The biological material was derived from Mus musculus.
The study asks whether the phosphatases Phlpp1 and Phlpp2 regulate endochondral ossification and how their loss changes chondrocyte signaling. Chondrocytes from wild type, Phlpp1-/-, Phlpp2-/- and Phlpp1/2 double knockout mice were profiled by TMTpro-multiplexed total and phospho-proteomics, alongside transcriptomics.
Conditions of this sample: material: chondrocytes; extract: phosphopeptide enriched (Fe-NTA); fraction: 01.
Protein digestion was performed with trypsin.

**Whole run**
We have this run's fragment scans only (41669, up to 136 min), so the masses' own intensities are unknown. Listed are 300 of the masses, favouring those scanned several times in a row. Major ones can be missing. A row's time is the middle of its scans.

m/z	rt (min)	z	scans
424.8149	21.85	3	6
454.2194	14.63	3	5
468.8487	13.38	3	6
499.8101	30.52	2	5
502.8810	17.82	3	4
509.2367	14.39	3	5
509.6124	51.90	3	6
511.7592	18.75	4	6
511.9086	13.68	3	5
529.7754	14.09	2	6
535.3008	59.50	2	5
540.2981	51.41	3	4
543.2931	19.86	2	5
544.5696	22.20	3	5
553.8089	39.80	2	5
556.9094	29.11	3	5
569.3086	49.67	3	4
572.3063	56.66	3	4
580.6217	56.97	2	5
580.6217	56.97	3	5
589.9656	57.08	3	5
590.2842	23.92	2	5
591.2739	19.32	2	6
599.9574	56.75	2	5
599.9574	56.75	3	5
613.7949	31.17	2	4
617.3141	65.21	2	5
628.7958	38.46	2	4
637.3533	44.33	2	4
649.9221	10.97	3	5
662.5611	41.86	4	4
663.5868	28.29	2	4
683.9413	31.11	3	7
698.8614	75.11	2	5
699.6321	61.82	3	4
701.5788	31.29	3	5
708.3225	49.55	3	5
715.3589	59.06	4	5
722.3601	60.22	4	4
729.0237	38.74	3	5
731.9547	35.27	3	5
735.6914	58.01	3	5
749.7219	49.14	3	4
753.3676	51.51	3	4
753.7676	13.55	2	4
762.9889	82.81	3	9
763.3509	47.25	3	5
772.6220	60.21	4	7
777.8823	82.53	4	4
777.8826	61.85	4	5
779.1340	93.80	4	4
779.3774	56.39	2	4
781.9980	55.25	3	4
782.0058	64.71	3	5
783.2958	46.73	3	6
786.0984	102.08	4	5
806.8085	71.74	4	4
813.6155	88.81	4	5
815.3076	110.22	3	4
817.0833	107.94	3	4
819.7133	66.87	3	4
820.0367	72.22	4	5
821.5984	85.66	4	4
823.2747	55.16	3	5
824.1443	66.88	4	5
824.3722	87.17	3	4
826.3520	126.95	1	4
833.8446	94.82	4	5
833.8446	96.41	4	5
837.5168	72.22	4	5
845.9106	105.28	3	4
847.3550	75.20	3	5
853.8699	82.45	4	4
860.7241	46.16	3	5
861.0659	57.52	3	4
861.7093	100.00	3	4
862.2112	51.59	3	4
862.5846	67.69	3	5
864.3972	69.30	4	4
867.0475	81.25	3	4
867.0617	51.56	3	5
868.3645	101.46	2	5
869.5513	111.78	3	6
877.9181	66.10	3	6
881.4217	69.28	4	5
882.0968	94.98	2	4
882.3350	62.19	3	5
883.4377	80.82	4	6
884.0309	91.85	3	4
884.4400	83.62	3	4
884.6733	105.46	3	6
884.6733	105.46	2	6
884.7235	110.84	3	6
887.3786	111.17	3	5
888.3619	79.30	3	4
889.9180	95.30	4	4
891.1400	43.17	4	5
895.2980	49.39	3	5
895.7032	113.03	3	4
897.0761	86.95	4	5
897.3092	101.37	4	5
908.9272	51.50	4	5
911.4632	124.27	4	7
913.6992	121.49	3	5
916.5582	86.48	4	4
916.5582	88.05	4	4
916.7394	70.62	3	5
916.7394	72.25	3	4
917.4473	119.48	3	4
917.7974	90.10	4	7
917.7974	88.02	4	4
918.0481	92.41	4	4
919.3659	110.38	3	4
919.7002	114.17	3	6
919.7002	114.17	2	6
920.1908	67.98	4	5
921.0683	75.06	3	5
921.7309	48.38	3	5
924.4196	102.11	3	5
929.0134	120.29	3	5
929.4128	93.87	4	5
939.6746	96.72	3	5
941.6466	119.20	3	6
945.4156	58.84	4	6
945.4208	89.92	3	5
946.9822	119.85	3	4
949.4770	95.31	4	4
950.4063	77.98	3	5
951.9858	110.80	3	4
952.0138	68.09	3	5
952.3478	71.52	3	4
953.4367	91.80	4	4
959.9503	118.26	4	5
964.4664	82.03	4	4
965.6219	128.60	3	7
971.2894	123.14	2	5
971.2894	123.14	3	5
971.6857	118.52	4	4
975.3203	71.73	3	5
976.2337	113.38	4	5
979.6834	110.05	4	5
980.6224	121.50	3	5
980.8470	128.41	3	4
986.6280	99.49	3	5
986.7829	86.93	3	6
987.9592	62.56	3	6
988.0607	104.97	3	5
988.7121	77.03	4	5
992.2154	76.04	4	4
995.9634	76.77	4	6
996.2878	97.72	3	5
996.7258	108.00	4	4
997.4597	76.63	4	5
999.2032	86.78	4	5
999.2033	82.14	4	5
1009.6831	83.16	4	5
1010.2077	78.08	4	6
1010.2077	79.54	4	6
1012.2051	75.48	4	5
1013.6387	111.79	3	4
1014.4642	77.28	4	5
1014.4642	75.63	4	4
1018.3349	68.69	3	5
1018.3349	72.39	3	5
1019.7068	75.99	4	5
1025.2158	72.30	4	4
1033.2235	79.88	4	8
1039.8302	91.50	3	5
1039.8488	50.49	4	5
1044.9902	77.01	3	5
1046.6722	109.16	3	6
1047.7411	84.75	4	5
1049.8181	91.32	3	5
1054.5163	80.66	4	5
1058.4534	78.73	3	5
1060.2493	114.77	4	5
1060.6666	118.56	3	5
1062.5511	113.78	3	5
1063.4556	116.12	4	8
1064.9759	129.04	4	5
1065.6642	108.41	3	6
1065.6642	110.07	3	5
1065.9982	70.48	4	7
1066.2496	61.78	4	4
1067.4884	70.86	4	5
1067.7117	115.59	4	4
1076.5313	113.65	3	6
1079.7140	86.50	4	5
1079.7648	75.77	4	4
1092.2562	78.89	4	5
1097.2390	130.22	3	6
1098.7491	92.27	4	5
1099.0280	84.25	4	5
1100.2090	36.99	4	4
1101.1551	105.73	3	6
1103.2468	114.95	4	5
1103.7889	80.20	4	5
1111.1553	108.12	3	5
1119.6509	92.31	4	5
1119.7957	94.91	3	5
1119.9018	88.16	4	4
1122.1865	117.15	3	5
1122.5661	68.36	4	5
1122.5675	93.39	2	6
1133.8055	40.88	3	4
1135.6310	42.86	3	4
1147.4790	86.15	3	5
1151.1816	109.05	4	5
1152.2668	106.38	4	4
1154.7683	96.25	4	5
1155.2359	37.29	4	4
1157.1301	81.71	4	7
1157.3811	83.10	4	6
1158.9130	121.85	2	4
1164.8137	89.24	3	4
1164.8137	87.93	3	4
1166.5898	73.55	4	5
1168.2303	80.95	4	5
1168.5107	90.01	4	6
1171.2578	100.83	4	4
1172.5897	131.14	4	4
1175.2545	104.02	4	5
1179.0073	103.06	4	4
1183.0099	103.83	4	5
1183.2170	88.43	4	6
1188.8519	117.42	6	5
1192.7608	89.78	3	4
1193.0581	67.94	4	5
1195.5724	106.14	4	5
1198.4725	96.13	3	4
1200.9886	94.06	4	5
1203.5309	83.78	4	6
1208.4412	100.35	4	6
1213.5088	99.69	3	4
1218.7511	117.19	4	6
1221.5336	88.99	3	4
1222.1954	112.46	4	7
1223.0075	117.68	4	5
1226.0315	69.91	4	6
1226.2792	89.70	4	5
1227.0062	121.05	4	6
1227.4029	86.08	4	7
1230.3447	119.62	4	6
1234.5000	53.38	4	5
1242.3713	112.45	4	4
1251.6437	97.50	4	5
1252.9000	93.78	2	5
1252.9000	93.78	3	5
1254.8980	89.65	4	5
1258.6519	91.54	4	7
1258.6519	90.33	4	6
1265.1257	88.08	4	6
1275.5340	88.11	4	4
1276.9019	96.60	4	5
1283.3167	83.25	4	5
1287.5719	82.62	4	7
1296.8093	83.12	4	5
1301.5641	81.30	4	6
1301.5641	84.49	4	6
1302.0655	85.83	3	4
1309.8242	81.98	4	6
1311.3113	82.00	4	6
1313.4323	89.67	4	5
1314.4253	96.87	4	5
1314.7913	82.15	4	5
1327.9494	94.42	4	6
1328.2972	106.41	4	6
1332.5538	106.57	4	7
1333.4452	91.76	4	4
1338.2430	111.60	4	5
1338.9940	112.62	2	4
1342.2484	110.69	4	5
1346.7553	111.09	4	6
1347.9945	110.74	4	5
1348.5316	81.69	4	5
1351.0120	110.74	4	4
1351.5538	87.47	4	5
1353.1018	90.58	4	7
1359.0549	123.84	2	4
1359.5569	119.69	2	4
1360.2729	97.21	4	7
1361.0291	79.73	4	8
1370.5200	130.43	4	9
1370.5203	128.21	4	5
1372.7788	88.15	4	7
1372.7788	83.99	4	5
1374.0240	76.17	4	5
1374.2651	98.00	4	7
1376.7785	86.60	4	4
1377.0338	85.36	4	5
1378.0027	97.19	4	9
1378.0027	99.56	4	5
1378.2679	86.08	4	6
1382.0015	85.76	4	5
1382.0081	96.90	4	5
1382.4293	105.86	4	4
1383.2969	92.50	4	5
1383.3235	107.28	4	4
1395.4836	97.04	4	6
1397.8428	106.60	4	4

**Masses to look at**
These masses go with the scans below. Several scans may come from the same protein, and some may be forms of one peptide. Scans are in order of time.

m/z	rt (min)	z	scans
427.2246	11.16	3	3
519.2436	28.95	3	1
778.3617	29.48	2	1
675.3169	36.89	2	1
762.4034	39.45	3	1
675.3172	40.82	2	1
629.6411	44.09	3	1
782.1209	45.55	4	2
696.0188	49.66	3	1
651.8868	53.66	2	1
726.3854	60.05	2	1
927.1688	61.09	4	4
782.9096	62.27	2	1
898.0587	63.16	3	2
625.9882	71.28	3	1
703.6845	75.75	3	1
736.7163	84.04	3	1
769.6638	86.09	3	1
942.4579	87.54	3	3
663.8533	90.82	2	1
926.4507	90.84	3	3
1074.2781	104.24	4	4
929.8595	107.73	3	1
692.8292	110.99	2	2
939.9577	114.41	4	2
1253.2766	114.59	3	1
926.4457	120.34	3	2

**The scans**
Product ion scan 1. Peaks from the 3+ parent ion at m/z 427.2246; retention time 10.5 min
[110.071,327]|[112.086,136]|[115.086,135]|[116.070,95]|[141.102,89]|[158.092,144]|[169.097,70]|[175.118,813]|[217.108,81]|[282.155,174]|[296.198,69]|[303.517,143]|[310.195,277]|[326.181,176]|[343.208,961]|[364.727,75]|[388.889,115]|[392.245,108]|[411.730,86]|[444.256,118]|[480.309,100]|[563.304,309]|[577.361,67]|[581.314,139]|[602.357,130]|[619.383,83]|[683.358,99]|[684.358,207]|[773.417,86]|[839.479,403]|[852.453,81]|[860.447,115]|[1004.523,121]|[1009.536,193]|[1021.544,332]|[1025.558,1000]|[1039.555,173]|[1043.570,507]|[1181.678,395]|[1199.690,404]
Sequence: (+304.21)-SARHT(+79.97)PAR
Conf.: very high, 99%
Fragment ions: immonium H = 110.071, immonium R-NH3 = 112.086, PA-CO internal = 141.102, y1-NH3 = 158.092, PA internal = 169.097, y1 = 175.118, y5-H3PO4 2+ = 282.155, b3 2+ = 310.195, y3-NH3 = 326.181, y3 = 343.208, b1 = 392.245, y5-H3PO4 = 563.304, b3-NH3 = 602.357, b3 = 619.383, b5-H3PO4 = 839.479

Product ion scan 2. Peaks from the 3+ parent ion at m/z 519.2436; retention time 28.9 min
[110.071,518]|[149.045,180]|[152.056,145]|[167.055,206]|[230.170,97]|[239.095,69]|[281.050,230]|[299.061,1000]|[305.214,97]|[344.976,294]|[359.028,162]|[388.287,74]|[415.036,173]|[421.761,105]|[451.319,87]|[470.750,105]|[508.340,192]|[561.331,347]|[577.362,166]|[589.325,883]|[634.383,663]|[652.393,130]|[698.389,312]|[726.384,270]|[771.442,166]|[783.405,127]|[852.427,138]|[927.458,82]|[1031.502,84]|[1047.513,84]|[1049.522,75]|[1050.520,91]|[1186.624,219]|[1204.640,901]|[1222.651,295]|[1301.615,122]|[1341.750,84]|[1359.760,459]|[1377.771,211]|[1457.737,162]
Sequence: (+304.21)-SGS(+79.97)AHGS(+79.97)GK(+304.21)
Conf.: low, 55%
Competing matches: (+304.21)-S(+79.97)GSAHGS(+79.97)GK(+304.21) (low, 45%)
Positional isomers that this scan does not fully resolve.
Fragment ions for the leading candidate: immonium H = 110.071, intact tag = 305.214, y1 = 451.319, y2 = 508.340, y3-H3PO4 = 577.362, b4-H3PO4 = 589.325, y4-H3PO4 = 634.383, b5-H3PO4 = 726.384, y5-H3PO4 = 771.442, b6-H3PO4 = 783.405

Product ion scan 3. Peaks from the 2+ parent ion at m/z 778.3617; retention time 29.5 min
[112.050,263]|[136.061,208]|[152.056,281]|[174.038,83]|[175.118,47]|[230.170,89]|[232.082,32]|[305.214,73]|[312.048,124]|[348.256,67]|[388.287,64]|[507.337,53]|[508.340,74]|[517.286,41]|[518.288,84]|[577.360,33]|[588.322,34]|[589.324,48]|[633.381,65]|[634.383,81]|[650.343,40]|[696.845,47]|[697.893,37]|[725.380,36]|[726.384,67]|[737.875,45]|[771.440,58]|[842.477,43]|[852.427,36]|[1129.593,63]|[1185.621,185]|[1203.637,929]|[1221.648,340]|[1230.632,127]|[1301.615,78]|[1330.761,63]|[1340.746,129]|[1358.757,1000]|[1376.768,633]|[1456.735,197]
Sequence: (+304.21)-S(+79.97)GSAHGS(+79.97)GK(+304.21)
Conf.: low, 55%
Competing matches: (+304.21)-SGS(+79.97)AHGS(+79.97)GK(+304.21) (very low, 35%)
Positional isomers that this scan does not fully resolve.
Fragment ions for the leading candidate: intact tag = 305.214, y2 = 508.340, b3-H3PO4 = 518.288, y3-H3PO4 = 577.360, b4-H3PO4 = 589.324, y4-H3PO4 = 634.383, b5-H3PO4 = 726.384, y5-H3PO4 = 771.440, y6-H3PO4 = 842.477

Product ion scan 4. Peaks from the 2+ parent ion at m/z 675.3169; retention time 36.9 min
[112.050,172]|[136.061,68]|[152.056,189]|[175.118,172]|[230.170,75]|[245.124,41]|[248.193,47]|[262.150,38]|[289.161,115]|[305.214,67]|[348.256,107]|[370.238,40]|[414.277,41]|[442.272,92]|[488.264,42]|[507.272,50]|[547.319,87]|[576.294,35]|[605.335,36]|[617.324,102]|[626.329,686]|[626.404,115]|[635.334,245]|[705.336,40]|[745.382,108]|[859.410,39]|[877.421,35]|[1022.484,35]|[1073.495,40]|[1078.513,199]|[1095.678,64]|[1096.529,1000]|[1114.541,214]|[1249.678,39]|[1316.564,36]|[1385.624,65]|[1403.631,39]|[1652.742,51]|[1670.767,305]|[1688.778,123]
Sequence: (+304.21)-SDS(+79.97)EATISR
Conf.: very high, 98%
Fragment ions: y1 = 175.118, y2-NH3 = 245.124, y2 = 262.150, intact tag = 305.214, b2 = 507.272, y5 = 547.319, b3-H3PO4 = 576.294, p-H3PO4 2+ = 626.329, b4-H3PO4 = 705.336, y7-H3PO4 = 745.382, b6-H3PO4 = 877.421

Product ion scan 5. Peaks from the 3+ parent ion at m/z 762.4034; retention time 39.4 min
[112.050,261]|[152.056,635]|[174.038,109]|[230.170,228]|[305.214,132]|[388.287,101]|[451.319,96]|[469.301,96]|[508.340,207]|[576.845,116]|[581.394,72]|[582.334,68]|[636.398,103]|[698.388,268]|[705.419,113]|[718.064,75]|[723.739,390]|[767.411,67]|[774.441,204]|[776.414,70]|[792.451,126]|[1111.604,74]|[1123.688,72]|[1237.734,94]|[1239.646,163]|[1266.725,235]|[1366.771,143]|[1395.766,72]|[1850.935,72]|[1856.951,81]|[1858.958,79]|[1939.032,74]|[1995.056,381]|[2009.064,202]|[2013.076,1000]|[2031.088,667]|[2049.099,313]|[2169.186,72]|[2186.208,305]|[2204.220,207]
Sequence: (+304.21)-K(+304.21)AESQNESS(+79.97)QGK(+304.21)
Conf.: high, 90%
Competing matches: (+304.21)-K(+304.21)AESQNES(+79.97)SQGK(+304.21) (very low, 10%)
Positional isomers that this scan does not fully resolve.
Fragment ions for the leading candidate: intact tag = 305.214, y1 = 451.319, b3 2+ = 469.301, y2 = 508.340, b5 2+ = 576.845, y3 = 636.398, b7 2+ = 698.388, y4-H3PO4 = 705.419, b9-H3PO4 2+ = 776.414, y5-H3PO4 = 792.451, b6 = 1266.725, b7 = 1395.766

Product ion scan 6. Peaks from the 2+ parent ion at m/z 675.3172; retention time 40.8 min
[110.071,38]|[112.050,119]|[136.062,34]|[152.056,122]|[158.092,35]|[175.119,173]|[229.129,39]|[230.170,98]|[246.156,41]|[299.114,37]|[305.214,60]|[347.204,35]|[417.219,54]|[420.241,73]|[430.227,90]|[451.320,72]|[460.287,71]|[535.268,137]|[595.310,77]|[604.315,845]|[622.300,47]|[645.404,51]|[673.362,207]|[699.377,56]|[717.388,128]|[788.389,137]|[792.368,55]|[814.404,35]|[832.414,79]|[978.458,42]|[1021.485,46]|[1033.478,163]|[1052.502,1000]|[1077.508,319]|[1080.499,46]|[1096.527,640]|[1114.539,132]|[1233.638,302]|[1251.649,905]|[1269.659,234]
Sequence: (+304.21)-DDSTS(+79.97)LTAR
Conf.: low, 60%
Competing matches: (+304.21)-DDST(+79.97)SLTAR (very low, 30%)
Positional isomers that this scan does not fully resolve.
Fragment ions for the leading candidate: y1-NH3 = 158.092, y1 = 175.119, y2-NH3 = 229.129, y2 = 246.156, intact tag = 305.214, y3 = 347.204, b1 = 420.241, y4 = 460.287, b2 = 535.268, b3 = 622.300, y7-H3PO4 = 717.388, b5-H3PO4 = 792.368, y8-H3PO4 = 832.414

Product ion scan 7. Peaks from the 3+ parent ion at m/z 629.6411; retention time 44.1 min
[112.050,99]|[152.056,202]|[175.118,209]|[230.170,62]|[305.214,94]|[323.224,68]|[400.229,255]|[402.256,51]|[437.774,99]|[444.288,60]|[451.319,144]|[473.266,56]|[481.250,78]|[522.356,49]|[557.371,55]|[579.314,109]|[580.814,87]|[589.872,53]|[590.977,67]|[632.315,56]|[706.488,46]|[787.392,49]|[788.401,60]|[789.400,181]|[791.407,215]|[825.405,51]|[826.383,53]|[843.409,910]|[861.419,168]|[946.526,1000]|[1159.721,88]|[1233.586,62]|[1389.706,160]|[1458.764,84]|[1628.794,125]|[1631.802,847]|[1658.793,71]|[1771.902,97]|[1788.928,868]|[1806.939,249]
Sequence: (+304.21)-RLQEDPNYS(+79.97)PQR
Conf.: high, 90%
Fragment ions: y1 = 175.118, intact tag = 305.214, y3 = 400.229, b2-NH3 = 557.371, b7 2+ = 579.314, y5-H3PO4 = 632.315, y7-H3PO4 = 843.409, b5 = 946.526, b9-H3PO4 = 1389.706

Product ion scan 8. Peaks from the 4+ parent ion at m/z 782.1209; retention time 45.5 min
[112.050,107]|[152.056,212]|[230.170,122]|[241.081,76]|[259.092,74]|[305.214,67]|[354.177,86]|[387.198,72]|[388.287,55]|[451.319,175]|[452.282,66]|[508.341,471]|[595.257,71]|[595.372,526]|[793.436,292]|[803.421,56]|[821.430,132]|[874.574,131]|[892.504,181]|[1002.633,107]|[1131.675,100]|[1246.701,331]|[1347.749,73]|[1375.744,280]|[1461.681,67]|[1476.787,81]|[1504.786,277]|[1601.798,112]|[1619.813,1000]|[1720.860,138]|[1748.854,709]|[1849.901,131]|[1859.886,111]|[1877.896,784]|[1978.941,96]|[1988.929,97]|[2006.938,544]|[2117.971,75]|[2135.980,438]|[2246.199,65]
Sequence: (+304.21)-K(+304.21)HQEDEEDEEEEVS(+79.97)ESGK(+304.21)
Conf.: very high, 99%
Fragment ions: EE-H2O internal = 241.081, EE internal = 259.092, intact tag = 305.214, y1 = 451.319, y2 = 508.341, y3 = 595.372, y5-H3PO4 = 793.436, b2 = 874.574, y6-H3PO4 = 892.504, b3 = 1002.633, b4 = 1131.675, b5 = 1246.701, a6 = 1347.749, b6 = 1375.744, a7 = 1476.787, b7 = 1504.786, b8-H2O = 1601.798, b8 = 1619.813, a9 = 1720.860, b9 = 1748.854, a10 = 1849.901, b10-H2O = 1859.886, b10 = 1877.896, a11 = 1978.941, b11-H2O = 1988.929, b11 = 2006.938, b12-H2O = 2117.971, b12 = 2135.980

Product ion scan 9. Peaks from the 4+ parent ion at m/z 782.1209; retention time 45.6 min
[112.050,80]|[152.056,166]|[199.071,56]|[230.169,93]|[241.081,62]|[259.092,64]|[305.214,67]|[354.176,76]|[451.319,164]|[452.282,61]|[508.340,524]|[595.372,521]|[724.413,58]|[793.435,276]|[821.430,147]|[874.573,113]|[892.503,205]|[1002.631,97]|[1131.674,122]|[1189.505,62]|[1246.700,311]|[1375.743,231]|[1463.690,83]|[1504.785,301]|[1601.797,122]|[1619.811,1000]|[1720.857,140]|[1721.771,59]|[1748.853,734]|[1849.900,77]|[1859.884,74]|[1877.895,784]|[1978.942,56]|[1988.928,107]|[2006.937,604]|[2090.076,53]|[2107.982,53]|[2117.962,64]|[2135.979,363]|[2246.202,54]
Same precursor as scan 8 and at about the same time. The peaks in common include that scan's b8, b9, b10, b11, b12, y1, y2 and y3.
Sequence: (+304.21)-K(+304.21)HQEDEEDEEEEVS(+79.97)ESGK(+304.21)
Conf.: very high, 99%
Fragment ions: EE-H2O internal = 241.081, EE internal = 259.092, intact tag = 305.214, y1 = 451.319, y2 = 508.340, y3 = 595.372, y4 = 724.413, y5-H3PO4 = 793.435, b2 = 874.573, y6-H3PO4 = 892.503, b3 = 1002.631, b4 = 1131.674, b5 = 1246.700, b6 = 1375.743, b7 = 1504.785, b8-H2O = 1601.797, b8 = 1619.811, a9 = 1720.857, b9 = 1748.853, a10 = 1849.900, b10-H2O = 1859.884, b10 = 1877.895, a11 = 1978.942, b11-H2O = 1988.928, b11 = 2006.937, a12 = 2107.982, b12-H2O = 2117.962, b12 = 2135.979

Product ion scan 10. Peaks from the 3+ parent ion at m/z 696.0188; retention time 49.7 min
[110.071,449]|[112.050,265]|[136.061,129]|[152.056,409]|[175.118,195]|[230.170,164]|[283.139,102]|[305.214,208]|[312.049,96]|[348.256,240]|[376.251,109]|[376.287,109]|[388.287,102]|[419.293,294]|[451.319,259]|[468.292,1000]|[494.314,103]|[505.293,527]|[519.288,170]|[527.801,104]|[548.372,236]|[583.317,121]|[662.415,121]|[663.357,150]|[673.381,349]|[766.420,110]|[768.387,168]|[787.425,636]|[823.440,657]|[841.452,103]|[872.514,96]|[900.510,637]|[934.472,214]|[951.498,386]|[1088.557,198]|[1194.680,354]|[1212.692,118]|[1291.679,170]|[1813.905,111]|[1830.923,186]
Sequence: (+304.21)-AEPANLHQGSAAS(+79.97)PPVR
Conf.: high, 90%
Competing matches: (+304.21)-AEPANLHQGS(+79.97)AASPPVR (very low, 5%)
Positional isomers that this scan does not fully resolve.
Fragment ions for the leading candidate: immonium H = 110.071, y1 = 175.118, PAN internal = 283.139, intact tag = 305.214, a1 = 348.256, b1 = 376.251, y4 = 468.292, b2 = 505.293, b7 2+ = 519.288, b8 2+ = 583.317, p-H3PO4 3+ = 663.357, b4 = 673.381, y8-H3PO4 = 766.420, b5 = 787.425, y9-H3PO4 = 823.440, a6 = 872.514, b6 = 900.510, y10-H3PO4 = 951.498, y11-H3PO4 = 1088.557, b10-H2O = 1291.679

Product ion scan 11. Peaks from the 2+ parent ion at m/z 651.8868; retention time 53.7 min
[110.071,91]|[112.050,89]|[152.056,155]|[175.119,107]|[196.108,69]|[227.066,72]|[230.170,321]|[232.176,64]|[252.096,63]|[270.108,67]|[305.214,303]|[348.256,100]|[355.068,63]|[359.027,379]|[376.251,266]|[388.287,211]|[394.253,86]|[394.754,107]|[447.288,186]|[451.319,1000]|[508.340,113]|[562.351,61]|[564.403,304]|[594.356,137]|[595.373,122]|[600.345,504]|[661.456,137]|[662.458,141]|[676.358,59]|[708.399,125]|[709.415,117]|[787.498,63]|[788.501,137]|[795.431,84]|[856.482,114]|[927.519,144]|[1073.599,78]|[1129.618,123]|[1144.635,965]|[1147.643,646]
Sequence: (+304.21)-AFSANGK(+304.21)
Conf.: low, 60%
Competing matches: (+304.21)-AFASNGK(+304.21) (very low, 15%)
Two adjacent residues could be the other way round.
Fragment ions for the leading candidate: intact tag = 305.214, a1 = 348.256, b1 = 376.251, y1 = 451.319, y2 = 508.340, b5 = 795.431, y6 = 927.519

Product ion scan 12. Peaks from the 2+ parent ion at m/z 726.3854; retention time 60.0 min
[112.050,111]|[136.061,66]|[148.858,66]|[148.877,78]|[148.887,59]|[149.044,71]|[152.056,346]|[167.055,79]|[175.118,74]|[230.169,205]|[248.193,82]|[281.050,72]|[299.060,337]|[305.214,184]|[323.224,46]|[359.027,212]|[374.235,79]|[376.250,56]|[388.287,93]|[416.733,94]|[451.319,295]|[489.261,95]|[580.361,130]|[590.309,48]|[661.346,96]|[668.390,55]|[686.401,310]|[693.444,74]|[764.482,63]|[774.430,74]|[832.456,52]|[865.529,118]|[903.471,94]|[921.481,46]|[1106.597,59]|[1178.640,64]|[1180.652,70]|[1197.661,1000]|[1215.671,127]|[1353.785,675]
Sequence: (+304.21)-S(+79.97)DTALEK(+304.21)
Conf.: very high, 99%
Fragment ions: intact tag = 305.214, y4-NH3 2+ = 374.235, y1 = 451.319, b2-H3PO4 = 489.261, y2 = 580.361, b3-H3PO4 = 590.309, b4-H3PO4 = 661.346, y3 = 693.444, y4 = 764.482, b5-H3PO4 = 774.430, y5 = 865.529, b6-H3PO4 = 903.471

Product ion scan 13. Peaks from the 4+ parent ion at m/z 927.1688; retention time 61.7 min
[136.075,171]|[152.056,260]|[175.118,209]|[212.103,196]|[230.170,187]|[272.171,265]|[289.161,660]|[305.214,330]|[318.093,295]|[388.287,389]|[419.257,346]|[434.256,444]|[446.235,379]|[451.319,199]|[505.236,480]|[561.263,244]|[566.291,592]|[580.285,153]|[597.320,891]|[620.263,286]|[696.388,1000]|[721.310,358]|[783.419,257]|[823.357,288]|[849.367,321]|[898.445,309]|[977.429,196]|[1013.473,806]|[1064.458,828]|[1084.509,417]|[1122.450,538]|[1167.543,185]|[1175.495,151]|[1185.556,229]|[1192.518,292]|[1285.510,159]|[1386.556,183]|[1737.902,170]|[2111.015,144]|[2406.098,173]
Sequence: (+304.21)-EYVSN(+0.98)DAT(+79.97)QSDDEEK(+304.21)LQSQQTDTDGGR
Conf.: high, 90%
Fragment ions: immonium Y = 136.075, y1 = 175.118, y3 = 289.161, intact tag = 305.214, SN(+0.98)D internal = 318.093, b1 = 434.256, y5 = 505.236, b2 = 597.320, y6 = 620.263, b3 = 696.388, y7 = 721.310, b4 = 783.419, y8 = 849.367, b5 = 898.445, y9 = 977.429, b6 = 1013.473, y10 = 1064.458, b7 = 1084.509, b8-H3PO4 = 1167.543, y11-NH3 = 1175.495, y11 = 1192.518, y13 = 1737.902, y16 = 2111.015

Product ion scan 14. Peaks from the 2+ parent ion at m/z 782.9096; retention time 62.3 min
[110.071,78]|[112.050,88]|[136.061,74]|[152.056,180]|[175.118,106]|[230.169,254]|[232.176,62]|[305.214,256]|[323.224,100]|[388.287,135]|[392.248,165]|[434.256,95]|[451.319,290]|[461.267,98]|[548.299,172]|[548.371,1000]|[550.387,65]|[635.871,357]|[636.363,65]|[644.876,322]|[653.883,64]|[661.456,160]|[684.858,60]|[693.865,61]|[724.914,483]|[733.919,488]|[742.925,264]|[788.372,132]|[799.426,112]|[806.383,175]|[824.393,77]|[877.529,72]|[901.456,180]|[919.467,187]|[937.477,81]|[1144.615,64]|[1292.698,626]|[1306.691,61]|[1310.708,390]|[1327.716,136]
Sequence: (+304.21)-SS(+79.97)ESELPK(+304.21)
Conf.: high, 90%
Fragment ions: intact tag = 305.214, b1 = 392.248, y1 = 451.319, b2-H3PO4 = 461.267, y2 = 548.371, y3 = 661.456, p-H3PO4 2+ = 733.919, b5-H3PO4 = 806.383, y5 = 877.529, b6-H3PO4 = 919.467

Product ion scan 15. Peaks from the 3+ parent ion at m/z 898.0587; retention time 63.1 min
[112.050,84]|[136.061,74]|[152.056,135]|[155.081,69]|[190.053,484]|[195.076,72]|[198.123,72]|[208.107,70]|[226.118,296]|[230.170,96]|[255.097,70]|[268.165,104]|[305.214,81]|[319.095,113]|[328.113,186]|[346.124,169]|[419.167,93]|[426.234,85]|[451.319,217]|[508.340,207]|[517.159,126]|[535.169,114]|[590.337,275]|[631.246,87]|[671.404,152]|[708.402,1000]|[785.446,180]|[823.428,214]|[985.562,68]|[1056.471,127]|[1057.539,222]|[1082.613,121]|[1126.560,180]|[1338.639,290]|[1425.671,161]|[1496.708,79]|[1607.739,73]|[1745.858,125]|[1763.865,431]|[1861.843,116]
Sequence: (+42.01)-M(+15.99)ETDAPQPGLASPDS(+79.97)PHDPC(+57.02)K(+304.21)
Conf.: very high, 98%
Fragment ions: PG internal = 155.081, b1 = 190.053, PQ-CO internal = 198.123, PQ internal = 226.118, b2-CH4SO = 255.097, PGL internal = 268.165, intact tag = 305.214, b2 = 319.095, ETD-H2O internal = 328.113, ETD internal = 346.124, PGLAS internal = 426.234, y1 = 451.319, b4-H2O = 517.159, b4 = 535.169, y3 = 708.402, y4 = 823.428, y6 = 1057.539, y7-H3PO4 = 1126.560, y9-H3PO4 = 1338.639, y10-H3PO4 = 1425.671, y11-H3PO4 = 1496.708, y14-H3PO4 = 1763.865, y14 = 1861.843

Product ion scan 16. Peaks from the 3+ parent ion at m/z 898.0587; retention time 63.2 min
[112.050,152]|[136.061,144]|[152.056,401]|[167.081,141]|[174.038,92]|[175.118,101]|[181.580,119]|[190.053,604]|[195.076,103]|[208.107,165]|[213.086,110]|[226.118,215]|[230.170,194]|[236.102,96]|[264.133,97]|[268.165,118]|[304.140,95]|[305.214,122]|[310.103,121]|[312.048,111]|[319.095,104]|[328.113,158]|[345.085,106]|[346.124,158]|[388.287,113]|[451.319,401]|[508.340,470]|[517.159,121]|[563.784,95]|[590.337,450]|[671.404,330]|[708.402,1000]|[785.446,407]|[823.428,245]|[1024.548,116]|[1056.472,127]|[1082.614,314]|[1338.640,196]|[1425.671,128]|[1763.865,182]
The same precursor as scan 15 and at about the same time. The peaks in common include that scan's b1, b2, y1, y3 and y4.
Sequence: (+42.01)-M(+15.99)ETDAPQPGLASPDS(+79.97)PHDPC(+57.02)K(+304.21)
Conf.: high, 90%
Fragment ions: b1 = 190.053, PGL internal = 268.165, intact tag = 305.214, b2 = 319.095, ETD-H2O internal = 328.113, ETD internal = 346.124, y1 = 451.319, b4-H2O = 517.159, y7-H3PO4 2+ = 563.784, y3 = 708.402, y4 = 823.428, y9-H3PO4 = 1338.640, y10-H3PO4 = 1425.671, y14-H3PO4 = 1763.865

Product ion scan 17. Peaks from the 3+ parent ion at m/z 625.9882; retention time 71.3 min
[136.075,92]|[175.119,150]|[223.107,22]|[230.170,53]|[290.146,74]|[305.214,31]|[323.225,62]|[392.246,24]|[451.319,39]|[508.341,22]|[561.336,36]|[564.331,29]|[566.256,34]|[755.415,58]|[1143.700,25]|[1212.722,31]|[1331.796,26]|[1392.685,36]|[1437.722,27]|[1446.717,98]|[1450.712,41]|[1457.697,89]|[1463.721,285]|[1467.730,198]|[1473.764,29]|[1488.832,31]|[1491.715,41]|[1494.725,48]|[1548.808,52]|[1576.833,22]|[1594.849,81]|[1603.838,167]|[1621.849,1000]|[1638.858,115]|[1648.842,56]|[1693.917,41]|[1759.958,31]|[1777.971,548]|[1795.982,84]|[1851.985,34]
Sequence: (+304.21)-SATFK(+304.21)S(+79.97)FEDR
Conf.: high, 90%
Fragment ions: y1 = 175.119, y2 = 290.146, intact tag = 305.214, b1 = 392.246, b3 = 564.331, y4 = 566.256, b5 = 1143.700, b6-H3PO4 = 1212.722, b8-H3PO4 = 1488.832

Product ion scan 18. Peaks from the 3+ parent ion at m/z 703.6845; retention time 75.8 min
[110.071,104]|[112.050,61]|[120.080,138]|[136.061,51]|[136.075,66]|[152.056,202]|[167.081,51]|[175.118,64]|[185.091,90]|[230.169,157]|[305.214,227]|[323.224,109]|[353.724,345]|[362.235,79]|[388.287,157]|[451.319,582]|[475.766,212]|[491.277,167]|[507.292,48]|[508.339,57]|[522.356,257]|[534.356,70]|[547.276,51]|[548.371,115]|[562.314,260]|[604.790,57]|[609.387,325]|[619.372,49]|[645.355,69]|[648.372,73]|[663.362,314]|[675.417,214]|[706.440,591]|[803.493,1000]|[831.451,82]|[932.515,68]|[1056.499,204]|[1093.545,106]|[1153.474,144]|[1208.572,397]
Sequence: (+304.21)-GEATVS(+79.97)FDDPPSAK(+304.21)
Conf.: very high, 98%
Fragment ions: immonium F = 120.080, PS-H2O internal = 167.081, PS internal = 185.091, intact tag = 305.214, y4 2+ = 353.724, b1 = 362.235, y1 = 451.319, b2 = 491.277, y2 = 522.356, b3 = 562.314, y3 = 609.387, b4-H2O = 645.355, b4 = 663.362, y4 = 706.440, y5 = 803.493, b6-H3PO4 = 831.451, b8-H3PO4 = 1093.545, b9-H3PO4 = 1208.572

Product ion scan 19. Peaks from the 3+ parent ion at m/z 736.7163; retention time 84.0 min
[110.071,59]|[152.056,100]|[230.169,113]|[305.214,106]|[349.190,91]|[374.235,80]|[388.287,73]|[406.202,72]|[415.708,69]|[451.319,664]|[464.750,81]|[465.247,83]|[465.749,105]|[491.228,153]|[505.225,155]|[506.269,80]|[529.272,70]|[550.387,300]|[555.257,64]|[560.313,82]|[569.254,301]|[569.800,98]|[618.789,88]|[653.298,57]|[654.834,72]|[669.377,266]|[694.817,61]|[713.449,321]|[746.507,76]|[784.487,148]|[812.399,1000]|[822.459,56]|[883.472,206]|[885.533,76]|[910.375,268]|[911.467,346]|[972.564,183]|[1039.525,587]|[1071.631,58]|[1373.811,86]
Sequence: (+304.21)-S(+79.97)WHDVQVSTAYVK(+304.21)
Conf.: very high, 99%
Fragment ions: immonium H = 110.071, intact tag = 305.214, b3-H3PO4 2+ = 349.190, y1 = 451.319, b5 2+ = 505.225, y2 = 550.387, b2-H3PO4 = 560.313, b6 2+ = 569.254, b7-H3PO4 2+ = 569.800, b7 2+ = 618.789, b8-H2O 2+ = 653.298, y3 = 713.449, y4 = 784.487, b4-H3PO4 = 812.399, y5 = 885.533, b4 = 910.375, b5-H3PO4 = 911.467, y6 = 972.564, b6-H3PO4 = 1039.525, y7 = 1071.631

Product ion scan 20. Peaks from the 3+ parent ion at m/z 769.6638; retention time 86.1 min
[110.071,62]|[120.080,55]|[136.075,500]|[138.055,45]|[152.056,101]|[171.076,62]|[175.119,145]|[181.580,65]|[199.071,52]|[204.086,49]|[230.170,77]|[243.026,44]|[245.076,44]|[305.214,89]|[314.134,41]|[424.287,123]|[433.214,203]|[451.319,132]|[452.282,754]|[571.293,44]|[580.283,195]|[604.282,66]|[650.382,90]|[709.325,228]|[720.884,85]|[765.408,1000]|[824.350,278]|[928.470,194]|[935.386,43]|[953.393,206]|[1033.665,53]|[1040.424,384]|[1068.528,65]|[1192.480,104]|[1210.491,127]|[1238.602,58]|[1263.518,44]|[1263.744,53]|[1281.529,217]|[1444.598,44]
Sequence: (+304.21)-FPTDYAS(+79.97)TSEDEFGSNR
Conf.: moderate, 80%
Competing matches: (+304.21)-FPTDYAST(+79.97)SEDEFGSNR (very low, 15%)
Positional isomers that this scan does not fully resolve.
Fragment ions for the leading candidate: immonium F = 120.080, immonium Y = 136.075, y1 = 175.119, ED internal = 245.076, intact tag = 305.214, PTD internal = 314.134, a1 = 424.287, y4 = 433.214, b1 = 452.282, y5 = 580.283, b3 = 650.382, y6 = 709.325, b4 = 765.408, y7 = 824.350, b5 = 928.470, y8-H2O = 935.386, y8 = 953.393, y9 = 1040.424, b7-H3PO4 = 1068.528, y11-H3PO4 = 1210.491, y12-H3PO4 = 1281.529, y13-H3PO4 = 1444.598

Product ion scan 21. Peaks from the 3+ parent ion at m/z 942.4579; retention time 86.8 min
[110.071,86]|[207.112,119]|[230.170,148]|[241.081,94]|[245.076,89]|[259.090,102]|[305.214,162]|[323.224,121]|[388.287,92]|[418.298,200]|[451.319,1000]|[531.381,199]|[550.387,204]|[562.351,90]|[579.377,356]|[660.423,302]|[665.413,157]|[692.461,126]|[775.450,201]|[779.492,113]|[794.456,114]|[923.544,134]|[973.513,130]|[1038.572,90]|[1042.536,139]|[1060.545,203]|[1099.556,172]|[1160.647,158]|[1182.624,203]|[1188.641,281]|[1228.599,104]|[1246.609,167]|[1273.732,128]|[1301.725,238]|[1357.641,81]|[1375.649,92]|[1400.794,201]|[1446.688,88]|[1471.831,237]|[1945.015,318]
Sequence: (+304.21)-LLEDSES(+79.97)GEEAVGSN(+0.98)GSSLQK(+304.21)
Conf.: high, 90%
Fragment ions: EE-H2O internal = 241.081, ED internal = 245.076, EE internal = 259.090, intact tag = 305.214, b1 = 418.298, y1 = 451.319, b2 = 531.381, y2-NH3 = 562.351, y2 = 579.377, b3 = 660.423, y3 = 692.461, b4 = 775.450, y4 = 779.492, y6 = 923.544, b6-H2O = 973.513, y7 = 1038.572, b7-H3PO4 = 1060.545, y9 = 1182.624, b9-H3PO4 = 1246.609, b10-H3PO4 = 1375.649, b11-H3PO4 = 1446.688

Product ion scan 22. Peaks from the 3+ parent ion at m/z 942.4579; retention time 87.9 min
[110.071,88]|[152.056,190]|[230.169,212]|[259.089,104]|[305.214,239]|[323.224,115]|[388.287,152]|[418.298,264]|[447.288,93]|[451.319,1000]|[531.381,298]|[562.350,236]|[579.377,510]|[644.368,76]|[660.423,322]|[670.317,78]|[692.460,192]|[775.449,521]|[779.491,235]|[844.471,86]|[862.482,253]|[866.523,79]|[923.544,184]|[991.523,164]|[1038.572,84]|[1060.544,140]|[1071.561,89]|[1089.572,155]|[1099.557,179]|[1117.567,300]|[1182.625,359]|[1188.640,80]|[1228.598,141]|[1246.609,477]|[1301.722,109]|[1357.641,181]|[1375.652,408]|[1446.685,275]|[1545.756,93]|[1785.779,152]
The same precursor as scan 21. Recurring here: scan 21's b4, y1, y2, y3, y4, y6, y7 and y9.
Sequence: (+304.21)-LLEDSES(+79.97)GEEAVGSN(+0.98)GSSLQK(+304.21)
Conf.: high, 90%
Fragment ions: EE internal = 259.089, intact tag = 305.214, b1 = 418.298, y1 = 451.319, b2 = 531.381, y2-NH3 = 562.350, y2 = 579.377, b3 = 660.423, y3 = 692.460, b4 = 775.449, y4 = 779.491, b5-H2O = 844.471, b5 = 862.482, y5 = 866.523, y6 = 923.544, b6 = 991.523, y7 = 1038.572, b7-H3PO4 = 1060.544, b8-H3PO4 = 1117.567, y9 = 1182.625, b9-H3PO4 = 1246.609, b10-H3PO4 = 1375.652, b11-H3PO4 = 1446.685, b12-H3PO4 = 1545.756

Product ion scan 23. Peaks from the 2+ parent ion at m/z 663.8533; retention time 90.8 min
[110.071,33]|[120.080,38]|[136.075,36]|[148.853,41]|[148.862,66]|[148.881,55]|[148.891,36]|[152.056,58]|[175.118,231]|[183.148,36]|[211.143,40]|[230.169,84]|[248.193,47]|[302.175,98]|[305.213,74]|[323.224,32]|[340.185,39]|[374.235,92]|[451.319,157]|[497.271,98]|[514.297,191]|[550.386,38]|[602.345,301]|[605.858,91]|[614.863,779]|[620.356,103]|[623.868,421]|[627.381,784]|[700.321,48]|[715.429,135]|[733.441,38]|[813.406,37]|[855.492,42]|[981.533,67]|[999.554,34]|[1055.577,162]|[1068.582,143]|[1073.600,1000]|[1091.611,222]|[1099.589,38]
Sequence: (+304.21)-S(+79.97)IDIPLER
Conf.: very high, 99%
Fragment ions: y1 = 175.118, IP-CO internal = 183.148, IP internal = 211.143, intact tag = 305.213, PLE internal = 340.185, y4-NH3 = 497.271, y4 = 514.297, b3-H3PO4 = 602.345, p-H3PO4 2+ = 614.863, y5 = 627.381, b3 = 700.321, b4-H3PO4 = 715.429, b4 = 813.406, y7 = 855.492

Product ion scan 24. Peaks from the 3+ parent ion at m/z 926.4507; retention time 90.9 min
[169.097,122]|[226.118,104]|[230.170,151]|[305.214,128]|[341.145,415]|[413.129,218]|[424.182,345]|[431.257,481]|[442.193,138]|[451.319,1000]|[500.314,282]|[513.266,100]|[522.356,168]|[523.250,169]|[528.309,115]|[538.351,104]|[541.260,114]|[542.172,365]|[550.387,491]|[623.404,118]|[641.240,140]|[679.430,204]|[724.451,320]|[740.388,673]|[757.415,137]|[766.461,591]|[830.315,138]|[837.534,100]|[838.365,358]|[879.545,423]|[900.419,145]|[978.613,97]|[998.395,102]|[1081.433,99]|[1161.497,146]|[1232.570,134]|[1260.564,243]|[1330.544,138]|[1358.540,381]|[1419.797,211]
Sequence: (+304.21)-GS(+79.97)PPDC(+57.02)TC(+57.02)VPAGDTVISEVK(+304.21)
Conf.: very high, 99%
Fragment ions: PA internal = 169.097, PAG internal = 226.118, intact tag = 305.214, PAGD internal = 341.145, b2-H3PO4 = 431.257, PAGDT internal = 442.193, y1 = 451.319, b3-H3PO4 = 528.309, PAGDTV internal = 541.260, y2 = 550.387, y3 = 679.430, b5-H3PO4 = 740.388, y4 = 766.461, b5 = 838.365, y5 = 879.545, b6-H3PO4 = 900.419, y6 = 978.613, b6 = 998.395, b7-H2O = 1081.433, b8-H3PO4 = 1161.497, b9-H3PO4 = 1260.564, a9 = 1330.544, b9 = 1358.540, y11 = 1419.797

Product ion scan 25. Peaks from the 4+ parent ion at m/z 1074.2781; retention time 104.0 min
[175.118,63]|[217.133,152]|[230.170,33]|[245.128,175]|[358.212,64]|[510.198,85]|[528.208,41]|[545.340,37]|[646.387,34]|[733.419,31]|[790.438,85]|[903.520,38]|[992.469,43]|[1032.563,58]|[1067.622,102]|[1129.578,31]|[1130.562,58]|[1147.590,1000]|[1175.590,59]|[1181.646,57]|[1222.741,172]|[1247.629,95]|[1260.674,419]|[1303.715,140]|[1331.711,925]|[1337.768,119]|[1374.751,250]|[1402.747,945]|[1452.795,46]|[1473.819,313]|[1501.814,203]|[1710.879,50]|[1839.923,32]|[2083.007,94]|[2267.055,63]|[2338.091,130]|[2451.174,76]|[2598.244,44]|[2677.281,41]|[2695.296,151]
Sequence: (+304.21)-IRAEEEDLAAVPFLAS(+79.97)DNEEEEDDK(+304.21)GSTGSLIR
Conf.: very high, 99%
Fragment ions: y1 = 175.118, PF-CO internal = 217.133, PF internal = 245.128, y7-H2O 2+ = 358.212, y5 = 545.340, y6 = 646.387, y7 = 733.419, y8 = 790.438, b5 = 903.520, b6 = 1032.563, b7-H2O = 1129.578, b7-NH3 = 1130.562, b7 = 1147.590, y9 = 1222.741, b8 = 1260.674, a9 = 1303.715, b9 = 1331.711, y10 = 1337.768, a10 = 1374.751, b10 = 1402.747, y11 = 1452.795, a11 = 1473.819, b11 = 1501.814, y13 = 1710.879, y14 = 1839.923, y16 = 2083.007, y18-H3PO4 = 2267.055, y19-H3PO4 = 2338.091, y20-H3PO4 = 2451.174, y21-H3PO4 = 2598.244

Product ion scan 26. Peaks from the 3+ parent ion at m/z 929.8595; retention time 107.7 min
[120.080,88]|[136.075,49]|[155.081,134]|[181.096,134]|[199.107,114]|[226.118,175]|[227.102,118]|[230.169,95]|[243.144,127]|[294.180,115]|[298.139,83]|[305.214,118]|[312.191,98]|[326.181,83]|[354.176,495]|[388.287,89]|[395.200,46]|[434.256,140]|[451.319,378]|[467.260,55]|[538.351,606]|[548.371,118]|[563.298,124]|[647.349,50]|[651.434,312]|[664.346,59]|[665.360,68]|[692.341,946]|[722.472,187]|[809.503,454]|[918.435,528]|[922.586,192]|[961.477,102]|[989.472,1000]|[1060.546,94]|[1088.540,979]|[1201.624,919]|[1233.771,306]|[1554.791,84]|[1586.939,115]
Sequence: (+304.21)-EEEPEAVLPGAQPTLISAISK(+304.21)
Conf.: very high, 99%
Fragment ions: PG internal = 155.081, PT-H2O internal = 181.096, PT internal = 199.107, QP internal = 226.118, EP internal = 227.102, PTL-H2O internal = 294.180, PEA internal = 298.139, intact tag = 305.214, PTL internal = 312.191, PGAQ internal = 354.176, b1 = 434.256, y1 = 451.319, y2 = 538.351, b2 = 563.298, y3 = 651.434, a3 = 664.346, b3 = 692.341, y4 = 722.472, y5 = 809.503, b5 = 918.435, y6 = 922.586, a6 = 961.477, b6 = 989.472, a7 = 1060.546, b7 = 1088.540, b8 = 1201.624, y9 = 1233.771, b12 = 1554.791, y13 = 1586.939

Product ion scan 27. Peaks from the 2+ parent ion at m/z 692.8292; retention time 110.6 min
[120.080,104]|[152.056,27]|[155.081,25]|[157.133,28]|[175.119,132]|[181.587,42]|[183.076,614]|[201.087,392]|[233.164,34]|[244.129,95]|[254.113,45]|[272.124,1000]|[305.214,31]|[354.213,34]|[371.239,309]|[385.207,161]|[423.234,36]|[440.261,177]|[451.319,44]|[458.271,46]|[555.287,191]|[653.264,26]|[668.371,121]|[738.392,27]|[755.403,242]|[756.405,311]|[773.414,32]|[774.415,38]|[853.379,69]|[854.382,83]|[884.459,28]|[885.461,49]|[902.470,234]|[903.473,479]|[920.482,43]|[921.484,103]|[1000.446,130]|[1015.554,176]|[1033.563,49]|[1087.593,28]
Sequence: (+42.01)-SAALFSLDS(+79.97)PVR
Conf.: very high, 99%
Fragment ions: immonium F = 120.080, y1 = 175.119, b2-H2O = 183.076, b2 = 201.087, a3 = 244.129, b3-H2O = 254.113, b3 = 272.124, y3-NH3 = 354.213, y3 = 371.239, b4 = 385.207, y4-H3PO4 = 440.261, y5-H3PO4 = 555.287, y5 = 653.264, y6-H3PO4 = 668.371, y7-H3PO4 = 755.403, y7 = 853.379, y8-H3PO4 = 902.470, y8 = 1000.446, y9-H3PO4 = 1015.554

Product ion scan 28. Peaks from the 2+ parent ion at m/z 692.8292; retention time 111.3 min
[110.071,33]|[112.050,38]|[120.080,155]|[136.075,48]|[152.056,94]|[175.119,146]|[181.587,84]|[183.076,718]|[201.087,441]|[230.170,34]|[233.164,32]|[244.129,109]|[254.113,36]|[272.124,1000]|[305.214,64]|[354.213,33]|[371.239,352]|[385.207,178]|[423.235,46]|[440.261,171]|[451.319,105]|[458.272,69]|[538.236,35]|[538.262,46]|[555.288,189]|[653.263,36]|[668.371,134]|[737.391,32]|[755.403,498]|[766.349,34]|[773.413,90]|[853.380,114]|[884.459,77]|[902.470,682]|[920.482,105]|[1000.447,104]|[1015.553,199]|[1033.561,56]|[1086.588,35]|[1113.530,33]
The same precursor as scan 27. The peaks in common include scan 27's b2, b3, b4, y1, y3, y5, y7 and y8.
Sequence: (+42.01)-SAALFSLDS(+79.97)PVR
Conf.: very high, 99%
Fragment ions: immonium F = 120.080, y1 = 175.119, b2-H2O = 183.076, b2 = 201.087, a3 = 244.129, b3-H2O = 254.113, b3 = 272.124, y3-NH3 = 354.213, y3 = 371.239, b4 = 385.207, y4-H3PO4 = 440.261, y4 = 538.236, y5-H3PO4 = 555.288, y5 = 653.263, y6-H3PO4 = 668.371, y7-H3PO4 = 755.403, y6 = 766.349, y7 = 853.380, y8-H3PO4 = 902.470, y8 = 1000.447, y9-H3PO4 = 1015.553, y10-H3PO4 = 1086.588, y9 = 1113.530

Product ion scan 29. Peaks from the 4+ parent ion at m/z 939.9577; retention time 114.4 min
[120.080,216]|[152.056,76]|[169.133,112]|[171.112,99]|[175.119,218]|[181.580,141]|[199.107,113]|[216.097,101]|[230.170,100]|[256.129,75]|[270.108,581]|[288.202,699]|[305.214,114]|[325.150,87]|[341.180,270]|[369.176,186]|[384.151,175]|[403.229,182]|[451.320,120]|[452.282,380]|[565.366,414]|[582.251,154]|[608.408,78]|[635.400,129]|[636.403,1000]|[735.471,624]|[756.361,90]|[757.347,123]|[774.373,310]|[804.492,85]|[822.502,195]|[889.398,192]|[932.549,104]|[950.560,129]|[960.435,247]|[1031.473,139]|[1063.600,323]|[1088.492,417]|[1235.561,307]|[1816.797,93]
Sequence: (+304.21)-FLAVSQNPGDVLT(+79.97)PVPTGSQEFGAADQQDDLR
Conf.: low, 45%
Competing matches: (+304.21)-FLAVSQNPGDVLTPVPTGS(+79.97)QEFGAADQQDDLR (very low, 25%); (+304.21)-FLAVSQNPGDVLTPVPT(+79.97)GSQEFGAADQQDDLR (very low, 15%)
Positional isomers that this scan does not fully resolve.
Fragment ions for the leading candidate: immonium F = 120.080, AV internal = 171.112, y1 = 175.119, PT internal = 199.107, SQ internal = 216.097, PTG internal = 256.129, PGD internal = 270.108, y2 = 288.202, intact tag = 305.214, PGDV internal = 369.176, NPGD internal = 384.151, y3 = 403.229, b1 = 452.282, b2 = 565.366, a3 = 608.408, b3 = 636.403, b4 = 735.471, y6-H2O = 756.361, y6-NH3 = 757.347, y6 = 774.373, b5-H2O = 804.492, b5 = 822.502, y7 = 889.398, b6-H2O = 932.549, b6 = 950.560, y8 = 960.435, y9 = 1031.473, y10 = 1088.492, y11 = 1235.561, y17-H2O = 1816.797

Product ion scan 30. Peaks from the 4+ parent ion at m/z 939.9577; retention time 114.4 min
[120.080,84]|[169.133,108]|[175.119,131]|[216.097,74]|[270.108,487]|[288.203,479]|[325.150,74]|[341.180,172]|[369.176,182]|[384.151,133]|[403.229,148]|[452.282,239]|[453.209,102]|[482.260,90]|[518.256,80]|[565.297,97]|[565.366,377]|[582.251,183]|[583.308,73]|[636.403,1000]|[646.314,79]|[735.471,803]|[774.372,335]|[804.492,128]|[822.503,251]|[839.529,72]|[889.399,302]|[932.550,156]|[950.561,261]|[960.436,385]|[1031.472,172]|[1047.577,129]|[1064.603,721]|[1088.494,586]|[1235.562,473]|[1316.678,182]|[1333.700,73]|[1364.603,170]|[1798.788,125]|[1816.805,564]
Sequence: (+304.21)-FLAVSQNPGDVLTPVPTGS(+79.97)QEFGAADQQDDLR
Conf.: low, 50%
Competing matches: (+304.21)-FLAVSQNPGDVLTPVPT(+79.97)GSQEFGAADQQDDLR (very low, 35%); (+304.21)-FLAVSQNPGDVLT(+79.97)PVPTGSQEFGAADQQDDLR (very low, 15%)
Positional isomers that this scan does not fully resolve.
Fragment ions for the leading candidate: immonium F = 120.080, y1 = 175.119, SQ internal = 216.097, PGD internal = 270.108, y2 = 288.203, PGDV internal = 369.176, NPGD internal = 384.151, y3 = 403.229, b1 = 452.282, PGDVL internal = 482.260, y4 = 518.256, b2 = 565.366, PGDVLT internal = 583.308, b3 = 636.403, y5 = 646.314, b4 = 735.471, y6 = 774.372, b5-H2O = 804.492, b5 = 822.503, y7 = 889.399, b6-H2O = 932.550, b6 = 950.561, y8 = 960.436, y9 = 1031.472, b7-NH3 = 1047.577, b7 = 1064.603, y10 = 1088.494, y11 = 1235.562, b10-NH3 = 1316.678, b10 = 1333.700, y12 = 1364.603, y17-H3PO4 = 1816.805

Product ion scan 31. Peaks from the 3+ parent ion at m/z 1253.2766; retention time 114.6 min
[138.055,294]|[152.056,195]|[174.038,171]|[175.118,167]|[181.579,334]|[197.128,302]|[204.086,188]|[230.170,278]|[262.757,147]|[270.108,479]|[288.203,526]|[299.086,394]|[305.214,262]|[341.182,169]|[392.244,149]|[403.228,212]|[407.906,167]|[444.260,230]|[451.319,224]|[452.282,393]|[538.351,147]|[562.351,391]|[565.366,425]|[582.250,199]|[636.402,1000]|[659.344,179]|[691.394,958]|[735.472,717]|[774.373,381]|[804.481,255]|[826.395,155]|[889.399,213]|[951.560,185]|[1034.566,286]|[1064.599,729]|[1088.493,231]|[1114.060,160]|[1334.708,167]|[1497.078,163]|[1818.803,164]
Sequence: (+304.21)-FLAVSQNPGDVLT(+79.97)PVPTGSQEFGAADQQDDLR isolated at M+1
Conf.: low, 50%
Competing matches: (+304.21)-FLAVSQNPGDVLTPVPTGS(+79.97)QEFGAADQQDDLR isolated at M+1 (very low, 25%); (+304.21)-FLAVSQNPGDVLTPVPT(+79.97)GSQEFGAADQQDDLR isolated at M+1 (very low, 10%)
Positional isomers that this scan does not fully resolve.
Fragment ions for the leading candidate: y1 = 175.118, PV internal = 197.128, PGD internal = 270.108, y2 = 288.203, intact tag = 305.214, y3 = 403.228, b1 = 452.282, b2 = 565.366, b3 = 636.402, b4 = 735.472, y6 = 774.373, y7 = 889.399, b7 = 1064.599, y10 = 1088.493

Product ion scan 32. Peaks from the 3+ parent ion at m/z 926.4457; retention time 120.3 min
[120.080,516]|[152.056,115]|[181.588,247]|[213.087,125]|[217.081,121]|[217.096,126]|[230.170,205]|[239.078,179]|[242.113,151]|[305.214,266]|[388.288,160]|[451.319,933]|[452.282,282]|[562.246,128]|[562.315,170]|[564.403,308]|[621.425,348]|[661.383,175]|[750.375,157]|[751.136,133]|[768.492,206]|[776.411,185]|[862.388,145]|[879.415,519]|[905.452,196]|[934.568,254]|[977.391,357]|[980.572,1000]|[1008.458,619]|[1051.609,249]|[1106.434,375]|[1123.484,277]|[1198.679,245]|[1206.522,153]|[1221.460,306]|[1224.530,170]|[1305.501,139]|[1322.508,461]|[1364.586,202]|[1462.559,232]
Sequence: none found

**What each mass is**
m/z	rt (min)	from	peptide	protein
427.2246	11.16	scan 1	(+304.21)-SARHT(+79.97)PAR	Tra2b
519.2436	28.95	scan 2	(+304.21)-SGS(+79.97)AHGS(+79.97)GK(+304.21) (site uncertain)	Tra2b
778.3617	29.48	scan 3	(+304.21)-S(+79.97)GSAHGS(+79.97)GK(+304.21) (site uncertain)	Tra2b
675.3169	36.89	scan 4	(+304.21)-SDS(+79.97)EATISR	Cep170
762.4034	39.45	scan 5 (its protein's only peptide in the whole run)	(+304.21)-K(+304.21)AESQNESS(+79.97)QGK(+304.21) (site uncertain)	Tlk1 (rests on one peptide)
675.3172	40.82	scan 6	(+304.21)-DDSTS(+79.97)LTAR (site uncertain)	Pde4dip
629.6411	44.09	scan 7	(+304.21)-RLQEDPNYS(+79.97)PQR	Bag6
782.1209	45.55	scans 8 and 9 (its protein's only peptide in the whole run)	(+304.21)-K(+304.21)HQEDEEDEEEEVS(+79.97)ESGK(+304.21)	Dhx16 (rests on one peptide)
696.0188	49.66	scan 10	(+304.21)-AEPANLHQGSAAS(+79.97)PPVR (site uncertain)	Pde4dip
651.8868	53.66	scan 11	(+304.21)-AFSANGK(+304.21) (uncertain)	Herc2, if the peptide is right
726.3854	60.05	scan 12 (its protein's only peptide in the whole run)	(+304.21)-S(+79.97)DTALEK(+304.21)	Cep55 (rests on one peptide)
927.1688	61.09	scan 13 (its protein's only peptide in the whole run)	(+304.21)-EYVSN(+0.98)DAT(+79.97)QSDDEEK(+304.21)LQSQQTDTDGGR	Wdr44 (rests on one peptide)
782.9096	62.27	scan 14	(+304.21)-SS(+79.97)ESELPK(+304.21)	Cep170
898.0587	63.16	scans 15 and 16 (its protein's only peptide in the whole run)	(+42.01)-M(+15.99)ETDAPQPGLASPDS(+79.97)PHDPC(+57.02)K(+304.21)	Msi1 (rests on one peptide)
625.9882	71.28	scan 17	(+304.21)-SATFK(+304.21)S(+79.97)FEDR	Tpd52l2
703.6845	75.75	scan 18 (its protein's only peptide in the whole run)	(+304.21)-GEATVS(+79.97)FDDPPSAK(+304.21)	Fus (rests on one peptide)
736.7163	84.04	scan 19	(+304.21)-S(+79.97)WHDVQVSTAYVK(+304.21)	Tpd52l2
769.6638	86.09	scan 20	(+304.21)-FPTDYAS(+79.97)TSEDEFGSNR (site uncertain)	Cep170
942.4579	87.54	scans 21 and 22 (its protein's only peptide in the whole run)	(+304.21)-LLEDSES(+79.97)GEEAVGSN(+0.98)GSSLQK(+304.21)	Dhx16 (rests on one peptide)
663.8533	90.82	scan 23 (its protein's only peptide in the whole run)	(+304.21)-S(+79.97)IDIPLER	Mettl16 (or a close relative) (rests on one peptide)
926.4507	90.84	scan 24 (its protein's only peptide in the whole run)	(+304.21)-GS(+79.97)PPDC(+57.02)TC(+57.02)VPAGDTVISEVK(+304.21)	Macf1 (rests on one peptide)
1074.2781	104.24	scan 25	(+304.21)-IRAEEEDLAAVPFLAS(+79.97)DNEEEEDDK(+304.21)GSTGSLIR	Herc2
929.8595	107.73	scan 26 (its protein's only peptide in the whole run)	(+304.21)-EEEPEAVLPGAQPTLISAISK(+304.21)	Fasn (rests on one peptide)
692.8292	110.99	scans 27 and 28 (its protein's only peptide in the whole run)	(+42.01)-SAALFSLDS(+79.97)PVR	Cebpd (rests on one peptide)
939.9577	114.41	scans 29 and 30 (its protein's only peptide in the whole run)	(+304.21)-FLAVSQNPGDVLTPVPTGS(+79.97)QEFGAADQQDDLR (site uncertain)	Golga2 (rests on one peptide)
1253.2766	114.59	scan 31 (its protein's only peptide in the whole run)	(+304.21)-FLAVSQNPGDVLT(+79.97)PVPTGSQEFGAADQQDDLR isolated at M+1 (site uncertain)	Golga2 (rests on one peptide)
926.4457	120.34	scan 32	unlabelled	-

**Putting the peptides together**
- Scans 1, 2 and 3: 2 peptides of Transformer-2 protein homolog beta (Tra2b, P62996). These scans cover residues 20-36 of its 288 residues.
- Scans 4, 14 and 20: 3 peptides of Centrosomal protein of 170 kDa (Cep170, Q6A065). These scans cover residues 125-132, 1155-1163 and 1223-1239 of its 1588 residues.
- Scans 6 and 10: 2 peptides of Myomegalin (Pde4dip, Q80YT7). These scans cover residues 726-734 and 1978-1994 of its 2224 residues.
- Scans 8, 9, 21 and 22: 2 peptides of Pre-mRNA-splicing factor ATP-dependent RNA helicase DHX16 (Dhx16, Q921Y1). These scans cover residues 99-119 and 130-147 of its 1044 residues.
- Scans 17 and 19: 2 peptides of Tumor protein D54 (Tpd52l2, Q9CYZ2). These scans cover residues 96-108 and 175-184 of its 220 residues.